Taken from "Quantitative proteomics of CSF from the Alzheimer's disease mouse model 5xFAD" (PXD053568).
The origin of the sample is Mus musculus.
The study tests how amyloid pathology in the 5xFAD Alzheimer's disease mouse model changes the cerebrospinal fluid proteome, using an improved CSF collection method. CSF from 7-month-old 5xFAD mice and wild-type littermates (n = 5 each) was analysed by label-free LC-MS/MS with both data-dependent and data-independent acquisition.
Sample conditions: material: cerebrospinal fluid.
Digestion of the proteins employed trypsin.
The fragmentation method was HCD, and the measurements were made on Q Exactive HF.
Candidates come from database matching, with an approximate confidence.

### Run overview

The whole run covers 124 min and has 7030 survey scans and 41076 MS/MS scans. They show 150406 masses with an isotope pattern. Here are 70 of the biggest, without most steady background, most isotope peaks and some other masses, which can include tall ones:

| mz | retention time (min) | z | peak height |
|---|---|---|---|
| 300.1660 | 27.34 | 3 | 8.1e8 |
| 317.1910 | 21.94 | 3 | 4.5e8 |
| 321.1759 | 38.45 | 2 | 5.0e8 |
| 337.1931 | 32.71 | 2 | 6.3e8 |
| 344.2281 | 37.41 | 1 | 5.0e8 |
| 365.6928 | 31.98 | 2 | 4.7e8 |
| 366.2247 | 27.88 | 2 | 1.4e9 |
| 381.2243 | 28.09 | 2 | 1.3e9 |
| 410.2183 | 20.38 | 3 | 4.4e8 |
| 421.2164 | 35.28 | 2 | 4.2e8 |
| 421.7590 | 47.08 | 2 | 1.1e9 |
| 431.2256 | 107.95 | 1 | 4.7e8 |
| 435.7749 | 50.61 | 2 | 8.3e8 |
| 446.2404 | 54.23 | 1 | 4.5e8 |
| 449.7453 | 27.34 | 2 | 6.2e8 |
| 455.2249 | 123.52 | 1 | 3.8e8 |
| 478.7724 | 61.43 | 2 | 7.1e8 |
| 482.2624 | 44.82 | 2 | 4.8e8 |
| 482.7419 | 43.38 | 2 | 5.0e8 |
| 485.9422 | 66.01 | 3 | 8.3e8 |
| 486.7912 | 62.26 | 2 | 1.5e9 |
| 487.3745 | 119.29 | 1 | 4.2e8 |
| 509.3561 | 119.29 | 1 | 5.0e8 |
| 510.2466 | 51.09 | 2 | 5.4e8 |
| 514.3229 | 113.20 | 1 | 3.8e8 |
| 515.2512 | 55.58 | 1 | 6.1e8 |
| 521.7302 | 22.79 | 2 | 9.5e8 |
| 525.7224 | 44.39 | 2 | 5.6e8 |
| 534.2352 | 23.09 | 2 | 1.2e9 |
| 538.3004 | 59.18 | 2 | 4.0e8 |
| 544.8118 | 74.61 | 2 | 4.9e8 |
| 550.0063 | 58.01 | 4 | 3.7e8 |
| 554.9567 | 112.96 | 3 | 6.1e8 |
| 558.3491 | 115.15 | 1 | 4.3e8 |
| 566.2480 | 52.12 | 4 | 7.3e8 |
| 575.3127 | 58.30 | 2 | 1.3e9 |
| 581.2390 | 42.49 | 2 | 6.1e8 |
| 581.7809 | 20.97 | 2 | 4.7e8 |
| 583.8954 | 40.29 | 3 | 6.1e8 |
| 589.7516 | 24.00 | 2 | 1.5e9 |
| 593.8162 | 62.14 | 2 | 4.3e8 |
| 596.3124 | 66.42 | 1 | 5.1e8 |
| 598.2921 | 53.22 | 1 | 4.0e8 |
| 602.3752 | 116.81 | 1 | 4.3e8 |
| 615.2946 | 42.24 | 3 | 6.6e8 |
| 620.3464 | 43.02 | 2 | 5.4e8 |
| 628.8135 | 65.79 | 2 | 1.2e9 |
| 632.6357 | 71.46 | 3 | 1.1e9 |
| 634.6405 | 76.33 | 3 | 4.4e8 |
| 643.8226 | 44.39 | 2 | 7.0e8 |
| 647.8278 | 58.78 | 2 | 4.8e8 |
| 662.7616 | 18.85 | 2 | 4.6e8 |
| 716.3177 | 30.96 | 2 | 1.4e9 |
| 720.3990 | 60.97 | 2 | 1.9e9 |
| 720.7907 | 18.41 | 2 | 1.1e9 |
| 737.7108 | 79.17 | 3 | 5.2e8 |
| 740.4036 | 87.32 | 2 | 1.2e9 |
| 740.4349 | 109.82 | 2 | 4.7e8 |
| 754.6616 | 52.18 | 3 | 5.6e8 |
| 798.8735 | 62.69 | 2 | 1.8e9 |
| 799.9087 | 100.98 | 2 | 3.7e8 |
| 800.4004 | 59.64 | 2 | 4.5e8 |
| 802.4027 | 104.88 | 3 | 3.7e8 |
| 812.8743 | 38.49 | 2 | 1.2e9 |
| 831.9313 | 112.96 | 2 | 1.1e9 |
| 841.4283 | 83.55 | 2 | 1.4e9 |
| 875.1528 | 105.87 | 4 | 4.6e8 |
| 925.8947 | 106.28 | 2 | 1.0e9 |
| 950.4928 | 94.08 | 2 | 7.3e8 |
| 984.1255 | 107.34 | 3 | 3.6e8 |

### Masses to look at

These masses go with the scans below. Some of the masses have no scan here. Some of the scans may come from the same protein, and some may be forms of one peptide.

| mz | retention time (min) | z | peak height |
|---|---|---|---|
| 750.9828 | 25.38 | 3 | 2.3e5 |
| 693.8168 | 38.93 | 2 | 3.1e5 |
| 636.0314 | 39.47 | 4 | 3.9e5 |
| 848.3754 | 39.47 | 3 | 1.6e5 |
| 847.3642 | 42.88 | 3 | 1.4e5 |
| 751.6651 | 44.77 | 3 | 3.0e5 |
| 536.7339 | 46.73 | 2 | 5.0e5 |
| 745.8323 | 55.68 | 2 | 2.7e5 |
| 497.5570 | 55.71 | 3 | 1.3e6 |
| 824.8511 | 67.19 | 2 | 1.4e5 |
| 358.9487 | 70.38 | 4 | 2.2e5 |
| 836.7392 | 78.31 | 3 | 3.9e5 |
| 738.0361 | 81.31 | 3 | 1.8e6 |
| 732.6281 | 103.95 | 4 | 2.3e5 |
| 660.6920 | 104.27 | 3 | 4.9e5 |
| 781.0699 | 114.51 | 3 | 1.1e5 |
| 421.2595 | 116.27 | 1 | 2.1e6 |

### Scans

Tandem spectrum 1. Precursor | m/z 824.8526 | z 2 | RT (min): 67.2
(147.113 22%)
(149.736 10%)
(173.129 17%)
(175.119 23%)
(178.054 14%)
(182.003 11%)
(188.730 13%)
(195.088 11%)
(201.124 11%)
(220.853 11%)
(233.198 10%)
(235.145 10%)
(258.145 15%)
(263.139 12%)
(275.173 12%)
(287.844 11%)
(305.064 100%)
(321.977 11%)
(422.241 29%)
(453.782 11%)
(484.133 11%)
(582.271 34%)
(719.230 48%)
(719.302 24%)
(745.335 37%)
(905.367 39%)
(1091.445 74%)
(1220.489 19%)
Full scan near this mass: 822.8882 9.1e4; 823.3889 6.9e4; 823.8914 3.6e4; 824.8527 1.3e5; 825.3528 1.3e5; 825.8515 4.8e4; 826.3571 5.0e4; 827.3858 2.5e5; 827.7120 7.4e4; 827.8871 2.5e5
Candidate peptides:
* LSNNEWC[Carbamidomethyl]YC[Carbamidomethyl]FQK (0.99)
From: Testican-1 (Spock1, Q62288)
Fragment matches:
y1 +K 147.113
y2 +Q 275.173
y3 +F 422.241
y4 +C[Carbamidomethyl] 582.271
y5 +Y 745.335
y6 +C[Carbamidomethyl] 905.367
y7 +W 1091.445
y8 +E 1220.489
b2 +LS 201.124
y2-NH3 258.145
a2 173.129
internal-C[Carbamidomethyl]YC[Carbamidomethyl] 484.133

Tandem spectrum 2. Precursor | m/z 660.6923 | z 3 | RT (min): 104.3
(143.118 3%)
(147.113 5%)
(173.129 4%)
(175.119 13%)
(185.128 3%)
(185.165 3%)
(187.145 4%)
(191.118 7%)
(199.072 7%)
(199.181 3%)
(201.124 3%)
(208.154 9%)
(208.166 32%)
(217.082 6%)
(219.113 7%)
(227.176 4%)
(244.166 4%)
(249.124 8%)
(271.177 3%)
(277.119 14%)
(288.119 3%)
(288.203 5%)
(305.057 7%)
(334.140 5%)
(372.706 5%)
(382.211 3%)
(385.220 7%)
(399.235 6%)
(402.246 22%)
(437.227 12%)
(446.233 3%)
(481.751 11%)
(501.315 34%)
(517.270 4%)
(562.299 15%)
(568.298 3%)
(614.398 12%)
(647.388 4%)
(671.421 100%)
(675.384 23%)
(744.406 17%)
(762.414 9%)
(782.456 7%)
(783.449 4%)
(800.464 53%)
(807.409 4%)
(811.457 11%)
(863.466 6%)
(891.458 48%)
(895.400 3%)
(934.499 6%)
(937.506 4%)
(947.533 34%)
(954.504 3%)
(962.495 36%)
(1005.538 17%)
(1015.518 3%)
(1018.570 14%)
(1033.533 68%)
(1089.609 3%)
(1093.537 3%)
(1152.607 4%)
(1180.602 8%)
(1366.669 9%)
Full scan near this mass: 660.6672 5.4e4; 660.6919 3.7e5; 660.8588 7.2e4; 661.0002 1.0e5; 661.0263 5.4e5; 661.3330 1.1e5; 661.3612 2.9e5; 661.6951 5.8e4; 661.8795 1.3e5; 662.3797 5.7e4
Candidate peptides:
* RLEYISEAAFEGLVNLR (0.99)
From: Leucine-rich repeat-containing protein 4B (Lrrc4b, P0C192)
Fragment matches:
y1 +R 175.119
y2 +L 288.203
y3 +N 402.246
y4 +V 501.315
y5 +L 614.398
y6 +G 671.421
y7 +E 800.464
y8 +F 947.533
y9 +A 1018.570
y10 +A 1089.609
b3 +RLE 399.235
b4 +Y 562.299
b5 +I 675.384
b6 +S 762.414
b7 +E 891.458
b7^2 446.233
b8 +A 962.495
b8^2 481.751
b9 +A 1033.533
b9^2 517.270
b10 +F 1180.602
b12 +EG 1366.669
y2-NH3 271.177
y3-NH3 385.220
y7-H2O 782.456
b3-NH3 382.211
b3-H2O^2 191.118
b6-H2O 744.406
b6-H2O^2 372.706
b7-H2O^2 437.227
b9-H2O 1015.518
a5 647.388
a7 863.466
a8 934.499
a9 1005.538
a10 1152.607
internal-IS-CO 173.129
internal-SE-H2O 199.072
internal-IS 201.124
internal-SE 217.082
internal-AF 219.113
internal-FE-CO 249.124
internal-FE 277.119
internal-SEA 288.119
internal-FEG 334.140

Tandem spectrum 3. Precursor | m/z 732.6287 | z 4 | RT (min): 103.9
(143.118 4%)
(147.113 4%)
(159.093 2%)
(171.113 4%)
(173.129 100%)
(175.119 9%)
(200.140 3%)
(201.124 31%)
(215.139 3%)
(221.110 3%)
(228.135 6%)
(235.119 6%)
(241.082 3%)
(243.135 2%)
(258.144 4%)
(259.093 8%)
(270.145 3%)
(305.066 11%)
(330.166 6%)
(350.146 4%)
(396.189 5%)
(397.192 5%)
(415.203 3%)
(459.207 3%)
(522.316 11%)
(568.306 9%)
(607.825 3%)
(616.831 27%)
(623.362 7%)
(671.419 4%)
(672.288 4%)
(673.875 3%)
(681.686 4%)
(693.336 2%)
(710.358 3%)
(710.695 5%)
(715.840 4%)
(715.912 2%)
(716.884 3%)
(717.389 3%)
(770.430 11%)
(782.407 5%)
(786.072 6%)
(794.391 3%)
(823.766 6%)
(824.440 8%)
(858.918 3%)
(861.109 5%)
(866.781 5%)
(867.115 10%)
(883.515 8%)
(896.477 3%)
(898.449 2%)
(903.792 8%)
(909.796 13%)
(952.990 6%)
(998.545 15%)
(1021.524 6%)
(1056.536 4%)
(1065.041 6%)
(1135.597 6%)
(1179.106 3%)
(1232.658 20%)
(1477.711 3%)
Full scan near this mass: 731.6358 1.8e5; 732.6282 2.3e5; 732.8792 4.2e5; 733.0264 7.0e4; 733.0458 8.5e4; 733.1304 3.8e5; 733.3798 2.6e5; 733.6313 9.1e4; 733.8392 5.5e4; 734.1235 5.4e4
Candidate peptides:
* SLEELNLSHNNLMSLPHDLFTPLHR (0.99)
From: Leucine-rich repeat-containing protein 4B (Lrrc4b, P0C192)
Fragment matches:
y1 +R 175.119
y4 +PLH 522.316
y5 +T 623.362
y6 +F 770.430
y7 +L 883.515
y8 +D 998.545
y9 +H 1135.597
y9^2 568.306
y10 +P 1232.658
y10^2 616.831
y12^2 +SL 716.884
y13^2 +M 782.407
y16^2 +NNL 952.990
y17^2 +H 1021.524
y18^2 +S 1065.041
y18^3 710.358
y20^3 +NL 786.072
y21^3 +L 823.766
y22^3 +E 866.781
y23^3 +E 909.796
b2 +SL 201.124
b3 +E 330.166
b4 +E 459.207
y10-H2O^2 607.825
y18-NH3^2 1056.536
b13-H2O 1477.711
a2 173.129
internal-LN-CO 200.140
internal-LE-CO 215.139
internal-LN 228.135
internal-PH 235.119
internal-EE-H2O 241.082
internal-LE 243.135
internal-EE 259.093
internal-PHD 350.146
y18^3 isotope 710.695
y12^2 isotope 717.389
y22^3 isotope 867.115

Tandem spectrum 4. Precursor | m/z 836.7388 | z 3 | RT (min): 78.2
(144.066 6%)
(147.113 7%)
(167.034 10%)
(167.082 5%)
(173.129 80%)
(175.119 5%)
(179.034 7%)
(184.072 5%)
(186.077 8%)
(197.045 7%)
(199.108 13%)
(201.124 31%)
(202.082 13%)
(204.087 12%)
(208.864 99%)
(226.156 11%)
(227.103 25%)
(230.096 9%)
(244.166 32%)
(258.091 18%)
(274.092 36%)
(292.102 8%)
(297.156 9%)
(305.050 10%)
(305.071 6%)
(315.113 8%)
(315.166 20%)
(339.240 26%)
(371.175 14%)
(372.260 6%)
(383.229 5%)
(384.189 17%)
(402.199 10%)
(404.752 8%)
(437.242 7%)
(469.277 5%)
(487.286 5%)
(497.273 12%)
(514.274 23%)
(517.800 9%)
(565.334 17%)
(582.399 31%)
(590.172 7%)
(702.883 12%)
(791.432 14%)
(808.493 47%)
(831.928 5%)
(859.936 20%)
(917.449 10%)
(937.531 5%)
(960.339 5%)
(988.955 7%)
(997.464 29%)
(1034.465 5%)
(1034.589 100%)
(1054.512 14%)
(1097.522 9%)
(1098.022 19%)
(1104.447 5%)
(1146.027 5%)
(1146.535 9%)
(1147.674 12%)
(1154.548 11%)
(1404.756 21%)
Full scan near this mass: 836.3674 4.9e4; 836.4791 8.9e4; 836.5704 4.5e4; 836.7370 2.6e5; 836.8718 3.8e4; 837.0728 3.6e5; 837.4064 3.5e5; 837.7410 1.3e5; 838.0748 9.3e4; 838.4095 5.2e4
Candidate peptides:
* SLNSLC[Carbamidomethyl]DGPC[Carbamidomethyl]PC[Carbamidomethyl]LPEPEPLKPK (0.99)
From: Testican-1 (Spock1, Q62288)
Fragment matches:
y1 +K 147.113
y2 +P 244.166
y3 +K 372.260
y5 +PL 582.399
y7 +PE 808.493
y7^2 404.752
y8 +E 937.531
y9 +P 1034.589
y9^2 517.800
y10 +L 1147.674
y12 +PC[Carbamidomethyl] 1404.756
y12^2 702.883
y15^2 +GPC[Carbamidomethyl] 859.936
y16^2 +D 917.449
y17^2 +C[Carbamidomethyl] 997.464
y19^2 +SL 1097.522
y20^2 +N 1154.548
b2 +SL 201.124
b3 +N 315.166
b4 +S 402.199
b10 1104.447
y2-H2O 226.156
y10-H2O^2 565.334
y17-NH3^2 988.955
y20-NH3^2 1146.027
b3-H2O 297.156
b4-H2O 384.189
b5-H2O 497.273
a2 173.129
internal-NS-H2O 184.072
internal-PE-CO 199.108
internal-NS 202.082
internal-PE 227.103
internal-PC[Carbamidomethyl]-CO 230.096
internal-PC[Carbamidomethyl] 258.091
internal-GPC[Carbamidomethyl] 315.113
internal-PLK 339.240
internal-PC[Carbamidomethyl]L 371.175
internal-LPEP 437.242
y19^2 isotope 1098.022
y20-NH3^2 isotope 1146.535

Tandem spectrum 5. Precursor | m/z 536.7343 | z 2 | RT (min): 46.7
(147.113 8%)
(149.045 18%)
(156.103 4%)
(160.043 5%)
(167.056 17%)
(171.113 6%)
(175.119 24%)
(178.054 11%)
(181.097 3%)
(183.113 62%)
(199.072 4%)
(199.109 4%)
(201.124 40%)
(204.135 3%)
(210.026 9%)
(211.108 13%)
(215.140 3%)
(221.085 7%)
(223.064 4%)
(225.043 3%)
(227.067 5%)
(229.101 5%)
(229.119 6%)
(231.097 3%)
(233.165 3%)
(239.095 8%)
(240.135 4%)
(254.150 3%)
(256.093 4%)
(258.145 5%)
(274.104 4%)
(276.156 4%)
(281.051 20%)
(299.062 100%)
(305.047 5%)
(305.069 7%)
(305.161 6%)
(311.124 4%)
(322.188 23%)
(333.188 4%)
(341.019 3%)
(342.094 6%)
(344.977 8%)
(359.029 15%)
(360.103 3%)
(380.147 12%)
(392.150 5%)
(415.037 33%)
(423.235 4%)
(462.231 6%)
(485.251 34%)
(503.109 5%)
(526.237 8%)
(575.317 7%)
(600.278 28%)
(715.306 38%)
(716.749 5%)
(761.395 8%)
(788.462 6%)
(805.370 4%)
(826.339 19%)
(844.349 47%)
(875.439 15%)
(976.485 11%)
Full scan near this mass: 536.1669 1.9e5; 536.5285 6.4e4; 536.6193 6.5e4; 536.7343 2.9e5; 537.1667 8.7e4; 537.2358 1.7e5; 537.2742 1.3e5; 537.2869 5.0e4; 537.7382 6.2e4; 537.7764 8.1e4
Candidate peptides:
* EVEDDYFR (0.99)
From: a variant or close relative of Testican-1 (Spock1, Q62288)
Fragment matches:
y1 +R 175.119
y2 +F 322.188
y3 +Y 485.251
y4 +D 600.278
y5 +D 715.306
y6 +E 844.349
b2 +EV 229.119
y2-NH3 305.161
y6-H2O 826.339
b2-H2O 211.108
a2 201.124
internal-EDD-H2O 342.094
internal-EDD 360.103

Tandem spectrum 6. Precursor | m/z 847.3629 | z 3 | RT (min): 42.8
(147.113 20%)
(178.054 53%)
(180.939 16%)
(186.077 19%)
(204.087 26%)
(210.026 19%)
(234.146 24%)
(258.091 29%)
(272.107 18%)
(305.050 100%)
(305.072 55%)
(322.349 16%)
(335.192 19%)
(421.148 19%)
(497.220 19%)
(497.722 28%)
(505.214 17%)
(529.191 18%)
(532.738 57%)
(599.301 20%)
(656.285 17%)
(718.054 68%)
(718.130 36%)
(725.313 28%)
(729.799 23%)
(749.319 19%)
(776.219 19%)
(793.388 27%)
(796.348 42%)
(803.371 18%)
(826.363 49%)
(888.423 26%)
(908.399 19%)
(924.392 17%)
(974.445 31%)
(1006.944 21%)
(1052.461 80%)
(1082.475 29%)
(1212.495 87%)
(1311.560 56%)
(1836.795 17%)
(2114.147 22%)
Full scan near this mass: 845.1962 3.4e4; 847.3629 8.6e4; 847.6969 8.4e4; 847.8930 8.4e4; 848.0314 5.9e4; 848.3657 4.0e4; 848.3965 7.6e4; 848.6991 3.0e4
Candidate peptides:
* C[Pyro-carbamidomethyl]KPC[Carbamidomethyl]PVAQSAM[Oxidation]VC[Carbamidomethyl]GSDGHTYTSK (0.75)
* anything else (0.25)
From: Testican-1 (Spock1, Q62288), if the peptide is right
Fragment matches:
y1 +K 147.113
y2 +S 234.146
y3 +T 335.192
y5 +TY 599.301
y7 +GH 793.388
y8 +D 908.399
y10 +GS 1052.461
y11 +C[Carbamidomethyl] 1212.495
y12 +V 1311.560
y12^2 656.285
y13^2 +M[Oxidation] 729.799
b2 +C[Pyro-carbamidomethyl]K 272.107
b4 +PC[Carbamidomethyl] 529.191
b6 +PV 725.313
b7 +A 796.348
b8 +Q 924.392
b10 +SA 1082.475
b9-H2O^2 497.220
b10-H2O^2 532.738
internal-PC[Carbamidomethyl] 258.091

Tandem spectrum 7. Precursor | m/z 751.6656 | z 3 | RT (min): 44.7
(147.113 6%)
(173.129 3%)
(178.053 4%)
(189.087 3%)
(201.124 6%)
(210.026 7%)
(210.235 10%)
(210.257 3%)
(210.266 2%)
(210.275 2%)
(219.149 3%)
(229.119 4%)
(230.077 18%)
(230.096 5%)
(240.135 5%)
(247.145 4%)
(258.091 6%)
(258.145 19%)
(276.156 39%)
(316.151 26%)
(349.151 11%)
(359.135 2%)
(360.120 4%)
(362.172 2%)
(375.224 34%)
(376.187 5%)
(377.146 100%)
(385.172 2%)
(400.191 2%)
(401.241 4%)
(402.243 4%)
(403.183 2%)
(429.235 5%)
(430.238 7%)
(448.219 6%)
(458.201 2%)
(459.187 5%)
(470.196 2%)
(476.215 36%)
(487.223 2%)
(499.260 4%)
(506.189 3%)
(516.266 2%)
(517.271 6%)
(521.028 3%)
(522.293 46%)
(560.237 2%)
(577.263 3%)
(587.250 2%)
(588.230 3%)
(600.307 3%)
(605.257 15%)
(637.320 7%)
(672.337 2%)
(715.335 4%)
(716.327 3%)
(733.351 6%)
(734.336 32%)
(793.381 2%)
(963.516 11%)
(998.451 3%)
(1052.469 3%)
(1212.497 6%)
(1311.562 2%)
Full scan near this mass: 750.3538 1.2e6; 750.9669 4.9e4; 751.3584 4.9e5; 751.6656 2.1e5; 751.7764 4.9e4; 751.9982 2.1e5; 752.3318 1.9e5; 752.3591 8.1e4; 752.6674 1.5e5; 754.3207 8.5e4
Candidate peptides:
* PC[Carbamidomethyl]PVAQSAMVC[Carbamidomethyl]GSDGHTYTSK (0.65)
* anything else (0.35)
From: Testican-1 (Spock1, Q62288), if the peptide is right
Fragment matches:
y1 +K 147.113
y7 793.381
y10 +GSD 1052.469
y11 +C[Carbamidomethyl] 1212.497
y12 +V 1311.562
y19^2 998.451
b2 +PC[Carbamidomethyl] 258.091
a2 230.096

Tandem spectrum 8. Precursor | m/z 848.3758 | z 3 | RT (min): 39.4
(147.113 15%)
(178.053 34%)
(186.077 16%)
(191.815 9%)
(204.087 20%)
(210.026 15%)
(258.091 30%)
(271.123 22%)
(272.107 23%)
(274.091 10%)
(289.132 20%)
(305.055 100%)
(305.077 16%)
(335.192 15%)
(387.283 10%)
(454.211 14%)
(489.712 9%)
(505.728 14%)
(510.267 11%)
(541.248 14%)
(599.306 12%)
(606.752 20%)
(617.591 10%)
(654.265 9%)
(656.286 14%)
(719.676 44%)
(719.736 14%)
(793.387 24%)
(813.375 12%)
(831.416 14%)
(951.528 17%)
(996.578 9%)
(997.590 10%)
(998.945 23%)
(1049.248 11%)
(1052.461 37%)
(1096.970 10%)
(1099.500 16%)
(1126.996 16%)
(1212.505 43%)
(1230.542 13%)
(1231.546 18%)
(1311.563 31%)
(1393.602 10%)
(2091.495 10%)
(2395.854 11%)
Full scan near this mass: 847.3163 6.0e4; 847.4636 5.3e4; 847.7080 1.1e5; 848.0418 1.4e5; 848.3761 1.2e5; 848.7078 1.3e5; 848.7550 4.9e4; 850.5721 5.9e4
Candidate peptides:
* C[Carbamidomethyl]KPC[Carbamidomethyl]PVAQSAMVC[Carbamidomethyl]GSDGHTYTSK via the M+2 peak (0.90)
From: Testican-1 (Spock1, Q62288)
Fragment matches:
y1 +K 147.113
y3 +TS 335.192
y5 +TY 599.306
y7 +GH 793.387
y10 +GSD 1052.461
y11 +C[Carbamidomethyl] 1212.505
y11^2 606.752
y12 +V 1311.563
y12^2 656.286
y21^2 1126.996
b2 +C[Carbamidomethyl]K 289.132
b7 813.375
b10 +QSA 1099.500
b11 +M 1230.542
y9-NH3^2 489.712
b2-H2O 271.123
b2-NH3 272.107
b9-H2O^2 505.728
b10-H2O^2 541.248
internal-PC[Carbamidomethyl] 258.091
internal-PC[Carbamidomethyl]PV 454.211
b11 isotope 1231.546

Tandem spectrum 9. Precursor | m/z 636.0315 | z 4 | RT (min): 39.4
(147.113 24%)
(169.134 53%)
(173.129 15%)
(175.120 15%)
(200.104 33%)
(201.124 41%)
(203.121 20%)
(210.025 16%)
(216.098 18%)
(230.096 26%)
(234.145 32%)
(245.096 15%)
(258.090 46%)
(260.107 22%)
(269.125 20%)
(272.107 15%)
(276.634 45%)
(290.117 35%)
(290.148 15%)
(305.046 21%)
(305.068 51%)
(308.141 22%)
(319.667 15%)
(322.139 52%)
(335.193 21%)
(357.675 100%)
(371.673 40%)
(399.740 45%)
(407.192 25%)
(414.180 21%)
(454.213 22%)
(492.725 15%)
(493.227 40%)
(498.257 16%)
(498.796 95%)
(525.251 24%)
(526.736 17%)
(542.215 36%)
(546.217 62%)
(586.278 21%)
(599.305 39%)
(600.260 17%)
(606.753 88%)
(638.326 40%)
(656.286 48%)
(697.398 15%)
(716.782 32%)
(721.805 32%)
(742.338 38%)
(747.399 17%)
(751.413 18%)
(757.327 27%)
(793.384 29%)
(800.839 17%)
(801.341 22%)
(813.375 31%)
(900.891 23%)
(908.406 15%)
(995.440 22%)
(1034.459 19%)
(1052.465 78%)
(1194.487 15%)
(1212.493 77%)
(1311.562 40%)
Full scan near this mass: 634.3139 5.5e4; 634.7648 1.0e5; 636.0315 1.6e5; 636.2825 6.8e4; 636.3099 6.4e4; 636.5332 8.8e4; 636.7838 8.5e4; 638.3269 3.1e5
Candidate peptides:
* C[Carbamidomethyl]KPC[Carbamidomethyl]PVAQSAMVC[Carbamidomethyl]GSDGHTYTSK (0.99)
From: Testican-1 (Spock1, Q62288)
Fragment matches:
y1 +K 147.113
y2 +S 234.145
y3 +T 335.193
y4 +Y 498.257
y5 +T 599.305
y7 +GH 793.384
y8 +D 908.406
y9 +S 995.440
y10 +G 1052.465
y10^2 526.736
y11 +C[Carbamidomethyl] 1212.493
y11^2 606.753
y12 +V 1311.562
y12^2 656.286
y13^2 +M 721.805
y14^2 +A 757.327
y15^2 +S 800.839
b4 546.217
b5^2 +P 322.139
b6 +V 742.338
b6^2 371.673
b7 +A 813.375
b7^2 407.192
y10-H2O 1034.459
y11-H2O 1194.487
b2-NH3 272.107
internal-AQ 200.104
internal-QS 216.098
internal-PC[Carbamidomethyl]-CO 230.096
internal-PC[Carbamidomethyl] 258.090
internal-VC[Carbamidomethyl] 260.107
internal-SAM 290.117
internal-PC[Carbamidomethyl]PV 454.213
internal-PC[Carbamidomethyl]PVA 525.251
y15^2 isotope 801.341

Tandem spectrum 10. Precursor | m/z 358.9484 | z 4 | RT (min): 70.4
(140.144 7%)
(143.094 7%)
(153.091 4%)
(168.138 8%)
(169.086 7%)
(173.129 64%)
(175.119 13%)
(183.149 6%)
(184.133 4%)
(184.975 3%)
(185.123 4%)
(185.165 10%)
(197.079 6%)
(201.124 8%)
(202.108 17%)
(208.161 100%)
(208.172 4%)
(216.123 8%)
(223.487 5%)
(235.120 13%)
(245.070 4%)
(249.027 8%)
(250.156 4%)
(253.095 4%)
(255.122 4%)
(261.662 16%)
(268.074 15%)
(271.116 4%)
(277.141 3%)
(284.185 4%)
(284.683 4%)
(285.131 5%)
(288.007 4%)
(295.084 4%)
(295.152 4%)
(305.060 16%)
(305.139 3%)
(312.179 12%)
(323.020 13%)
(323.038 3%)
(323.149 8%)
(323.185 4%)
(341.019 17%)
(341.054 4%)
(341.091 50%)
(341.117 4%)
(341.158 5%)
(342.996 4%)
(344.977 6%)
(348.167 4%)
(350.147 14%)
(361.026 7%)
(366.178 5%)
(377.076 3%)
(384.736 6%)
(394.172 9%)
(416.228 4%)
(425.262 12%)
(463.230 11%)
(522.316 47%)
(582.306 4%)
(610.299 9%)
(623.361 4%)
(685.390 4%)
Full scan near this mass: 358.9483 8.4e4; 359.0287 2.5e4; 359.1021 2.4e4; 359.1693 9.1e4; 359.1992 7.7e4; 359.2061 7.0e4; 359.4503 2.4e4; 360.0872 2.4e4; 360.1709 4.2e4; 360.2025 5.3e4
Compared with scan 3, this peptide measures about 1494.72 Da lighter. Recurring here: scan 3's b2, y1, y4 and y5.
Candidate peptides:
* SLPHDLFTPLHR (0.99)
From: Leucine-rich repeat-containing protein 4B (Lrrc4b, P0C192)
Fragment matches:
y1 +R 175.119
y2 +H 312.179
y3 +L 425.262
y4 +P 522.316
y4^2 261.662
y5 +T 623.361
b2 +SL 201.124
y2-NH3 295.152
a2 173.129
internal-PHD 350.147
internal-HDL 366.178
internal-LPHD 463.230
internal-PHDLF 610.299

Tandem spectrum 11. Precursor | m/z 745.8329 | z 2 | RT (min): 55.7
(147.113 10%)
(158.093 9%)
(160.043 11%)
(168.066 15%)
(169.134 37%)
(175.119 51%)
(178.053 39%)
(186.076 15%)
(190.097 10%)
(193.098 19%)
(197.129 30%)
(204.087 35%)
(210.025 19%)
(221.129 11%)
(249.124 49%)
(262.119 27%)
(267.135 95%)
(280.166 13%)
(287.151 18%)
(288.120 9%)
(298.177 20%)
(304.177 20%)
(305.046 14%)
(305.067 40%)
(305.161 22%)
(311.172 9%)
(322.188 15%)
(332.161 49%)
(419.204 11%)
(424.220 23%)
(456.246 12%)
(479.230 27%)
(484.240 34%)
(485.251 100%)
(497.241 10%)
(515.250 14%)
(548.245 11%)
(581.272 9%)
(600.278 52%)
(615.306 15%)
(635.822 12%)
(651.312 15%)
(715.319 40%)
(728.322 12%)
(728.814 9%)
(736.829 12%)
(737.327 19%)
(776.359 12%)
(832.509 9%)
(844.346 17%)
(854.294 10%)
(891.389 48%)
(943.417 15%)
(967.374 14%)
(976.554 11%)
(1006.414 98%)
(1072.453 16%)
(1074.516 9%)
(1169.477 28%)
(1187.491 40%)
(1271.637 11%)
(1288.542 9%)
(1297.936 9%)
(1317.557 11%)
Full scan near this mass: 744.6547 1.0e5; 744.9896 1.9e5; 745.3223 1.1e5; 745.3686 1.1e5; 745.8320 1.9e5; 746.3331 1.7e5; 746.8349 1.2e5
Against scan 5, this peptide measures about 418.20 Da heavier. Shared peaks include that scan's y1, y2, y3, y4 and y6.
Candidate peptides:
* FRDEVEDDYFR (0.99)
From: a variant or close relative of Testican-1 (Spock1, Q62288)
Fragment matches:
y1 +R 175.119
y2 +F 322.188
y3 +Y 485.251
y4 +D 600.278
y6 +ED 844.346
y7 +V 943.417
y8 +E 1072.453
y9 +D 1187.491
b2 +FR 304.177
b3 +D 419.204
b4 +E 548.245
b6 +VE 776.359
b7 +D 891.389
b8 +D 1006.414
b9 +Y 1169.477
y1-NH3 158.093
y2-NH3 305.161
b2-NH3 287.151
prec-H2O^2 736.829
prec-H2O^2 isotope 737.327

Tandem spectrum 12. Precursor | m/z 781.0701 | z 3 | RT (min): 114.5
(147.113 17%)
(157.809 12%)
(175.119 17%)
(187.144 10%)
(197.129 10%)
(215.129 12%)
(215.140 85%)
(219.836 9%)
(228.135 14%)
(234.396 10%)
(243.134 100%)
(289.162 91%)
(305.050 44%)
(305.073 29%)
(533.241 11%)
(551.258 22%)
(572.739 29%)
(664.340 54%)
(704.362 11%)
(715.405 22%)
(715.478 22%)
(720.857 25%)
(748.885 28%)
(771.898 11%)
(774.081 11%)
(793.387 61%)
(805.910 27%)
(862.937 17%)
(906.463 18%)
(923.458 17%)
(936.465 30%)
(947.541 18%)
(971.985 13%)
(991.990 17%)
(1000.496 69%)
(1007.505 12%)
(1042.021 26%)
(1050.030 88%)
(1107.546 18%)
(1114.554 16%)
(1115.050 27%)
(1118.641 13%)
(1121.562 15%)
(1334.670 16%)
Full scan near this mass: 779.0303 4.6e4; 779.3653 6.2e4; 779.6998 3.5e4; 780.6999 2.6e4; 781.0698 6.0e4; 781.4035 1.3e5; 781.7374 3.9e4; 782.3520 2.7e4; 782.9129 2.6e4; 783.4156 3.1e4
Candidate peptides: unassigned

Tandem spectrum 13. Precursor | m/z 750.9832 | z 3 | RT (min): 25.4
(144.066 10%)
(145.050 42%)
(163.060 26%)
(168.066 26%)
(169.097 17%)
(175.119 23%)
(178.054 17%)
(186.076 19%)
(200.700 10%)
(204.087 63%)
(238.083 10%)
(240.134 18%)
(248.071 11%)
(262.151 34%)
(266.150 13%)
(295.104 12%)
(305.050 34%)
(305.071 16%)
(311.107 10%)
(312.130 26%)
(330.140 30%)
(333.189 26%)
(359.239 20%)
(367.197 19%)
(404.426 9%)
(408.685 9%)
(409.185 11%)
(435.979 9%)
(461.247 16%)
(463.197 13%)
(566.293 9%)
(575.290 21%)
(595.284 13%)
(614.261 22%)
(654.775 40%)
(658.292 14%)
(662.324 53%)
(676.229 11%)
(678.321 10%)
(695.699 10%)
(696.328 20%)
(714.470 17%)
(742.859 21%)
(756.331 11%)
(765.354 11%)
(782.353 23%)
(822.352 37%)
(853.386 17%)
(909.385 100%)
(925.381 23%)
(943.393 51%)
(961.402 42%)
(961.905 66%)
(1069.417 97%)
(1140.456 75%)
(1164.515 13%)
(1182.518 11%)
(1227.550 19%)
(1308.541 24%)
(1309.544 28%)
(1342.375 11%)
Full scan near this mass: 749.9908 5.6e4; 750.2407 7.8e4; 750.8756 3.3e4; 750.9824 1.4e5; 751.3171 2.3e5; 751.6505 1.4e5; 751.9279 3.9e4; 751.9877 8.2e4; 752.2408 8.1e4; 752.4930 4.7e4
Candidate peptides:
* AGGGSPPATSC[Carbamidomethyl]PAAC[Carbamidomethyl]SC[Carbamidomethyl]SNQASR (0.99)
From: Leucine-rich repeat-containing protein 4B (Lrrc4b, P0C192)
Fragment matches:
y1 +R 175.119
y2 +S 262.151
y3 +A 333.189
y4 +Q 461.247
y5 +N 575.290
y6 +S 662.324
y7 +C[Carbamidomethyl] 822.352
y8 +S 909.385
y9 +C[Carbamidomethyl] 1069.417
y10 +A 1140.456
y12 +PA 1308.541
y12^2 654.775
y18^2 961.402
b5 330.140
b8 +PPA 595.284
b9 +T 696.328
b11 +SC[Carbamidomethyl] 943.393
b14 +PAA 1182.518
b5-H2O 312.130
b6-H2O 409.185
b9-H2O 678.321
b10-H2O 765.354
b11-H2O 925.381
b14-H2O 1164.515
internal-PA 169.097
internal-PAA 240.134
internal-SC[Carbamidomethyl] 248.071
internal-PPA 266.150
internal-PPAT 367.197
internal-PPATSC[Carbamidomethyl] 614.261
y18^2 isotope 961.905
y12 isotope 1309.544

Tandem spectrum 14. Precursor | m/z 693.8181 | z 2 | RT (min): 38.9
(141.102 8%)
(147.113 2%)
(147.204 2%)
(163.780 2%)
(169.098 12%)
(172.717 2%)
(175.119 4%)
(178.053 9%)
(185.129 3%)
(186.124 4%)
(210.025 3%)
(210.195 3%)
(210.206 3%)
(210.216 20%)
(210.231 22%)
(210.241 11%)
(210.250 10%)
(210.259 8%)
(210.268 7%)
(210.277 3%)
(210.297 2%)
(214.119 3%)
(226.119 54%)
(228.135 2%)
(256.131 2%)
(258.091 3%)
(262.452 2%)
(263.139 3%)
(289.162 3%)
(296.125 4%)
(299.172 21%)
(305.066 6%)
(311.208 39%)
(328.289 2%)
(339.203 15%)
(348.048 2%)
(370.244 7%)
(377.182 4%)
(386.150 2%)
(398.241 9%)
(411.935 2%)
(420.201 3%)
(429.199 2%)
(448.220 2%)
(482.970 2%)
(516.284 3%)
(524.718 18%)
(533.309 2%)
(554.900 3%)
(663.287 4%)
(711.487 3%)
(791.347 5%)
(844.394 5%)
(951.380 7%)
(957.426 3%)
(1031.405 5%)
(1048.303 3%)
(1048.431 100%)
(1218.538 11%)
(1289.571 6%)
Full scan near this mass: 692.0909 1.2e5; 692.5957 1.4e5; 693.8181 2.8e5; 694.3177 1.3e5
Candidate peptides:
* PAGLPC[Carbamidomethyl]QNEMNR (0.99)
From: Testican-1 (Spock1, Q62288)
Fragment matches:
y1 +R 175.119
y2 +N 289.162
y3 +M 420.201
y5 +NE 663.287
y6 +Q 791.347
y7 +C[Carbamidomethyl] 951.380
y8 +P 1048.431
y8^2 524.718
y10 +GL 1218.538
y11 +A 1289.571
b2 +PA 169.098
b3 +G 226.119
b4 +L 339.203
y8-NH3 1031.405
a2 141.102
a4 311.208
internal-PC[Carbamidomethyl] 258.091
internal-PC[Carbamidomethyl]Q 386.150

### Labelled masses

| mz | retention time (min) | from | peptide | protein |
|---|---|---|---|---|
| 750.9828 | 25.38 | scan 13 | AGGGSPPATSC[Carbamidomethyl]PAAC[Carbamidomethyl]SC[Carbamidomethyl]SNQASR | Lrrc4b |
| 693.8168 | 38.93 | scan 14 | PAGLPC[Carbamidomethyl]QNEMNR | Spock1 |
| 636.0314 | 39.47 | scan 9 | C[Carbamidomethyl]KPC[Carbamidomethyl]PVAQSAMVC[Carbamidomethyl]GSDGHTYTSK | Spock1 |
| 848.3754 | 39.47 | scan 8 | C[Carbamidomethyl]KPC[Carbamidomethyl]PVAQSAMVC[Carbamidomethyl]GSDGHTYTSK via the M+2 peak | Spock1 |
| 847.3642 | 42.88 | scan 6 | C[Pyro-carbamidomethyl]KPC[Carbamidomethyl]PVAQSAM[Oxidation]VC[Carbamidomethyl]GSDGHTYTSK (uncertain) | Spock1, if the peptide is right |
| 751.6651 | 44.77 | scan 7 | PC[Carbamidomethyl]PVAQSAMVC[Carbamidomethyl]GSDGHTYTSK (uncertain) | Spock1, if the peptide is right |
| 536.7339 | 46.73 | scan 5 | EVEDDYFR | a variant or close relative of Spock1 |
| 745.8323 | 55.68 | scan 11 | FRDEVEDDYFR | a variant or close relative of Spock1 |
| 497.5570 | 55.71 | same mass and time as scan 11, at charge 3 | FRDEVEDDYFR | a variant or close relative of Spock1 |
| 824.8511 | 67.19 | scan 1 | LSNNEWC[Carbamidomethyl]YC[Carbamidomethyl]FQK | Spock1 |
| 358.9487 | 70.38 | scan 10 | SLPHDLFTPLHR | Lrrc4b |
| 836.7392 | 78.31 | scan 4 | SLNSLC[Carbamidomethyl]DGPC[Carbamidomethyl]PC[Carbamidomethyl]LPEPEPLKPK | Spock1 |
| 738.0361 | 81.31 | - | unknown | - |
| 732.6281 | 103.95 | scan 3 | SLEELNLSHNNLMSLPHDLFTPLHR | Lrrc4b |
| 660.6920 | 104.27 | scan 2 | RLEYISEAAFEGLVNLR | Lrrc4b |
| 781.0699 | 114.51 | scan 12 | unknown | - |
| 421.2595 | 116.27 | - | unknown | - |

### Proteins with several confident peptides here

- Scans 1, 4, 5, 8, 9, 11 and 14: 6 peptides of Testican-1 (Spock1, Q62288) or of its close relatives. Scans 6 and 7 may belong here too.
- Scans 2, 3, 10 and 13: 4 peptides of Leucine-rich repeat-containing protein 4B (Lrrc4b, P0C192). These scans cover residues 49-71, 196-212 and 280-304 of its 709 residues.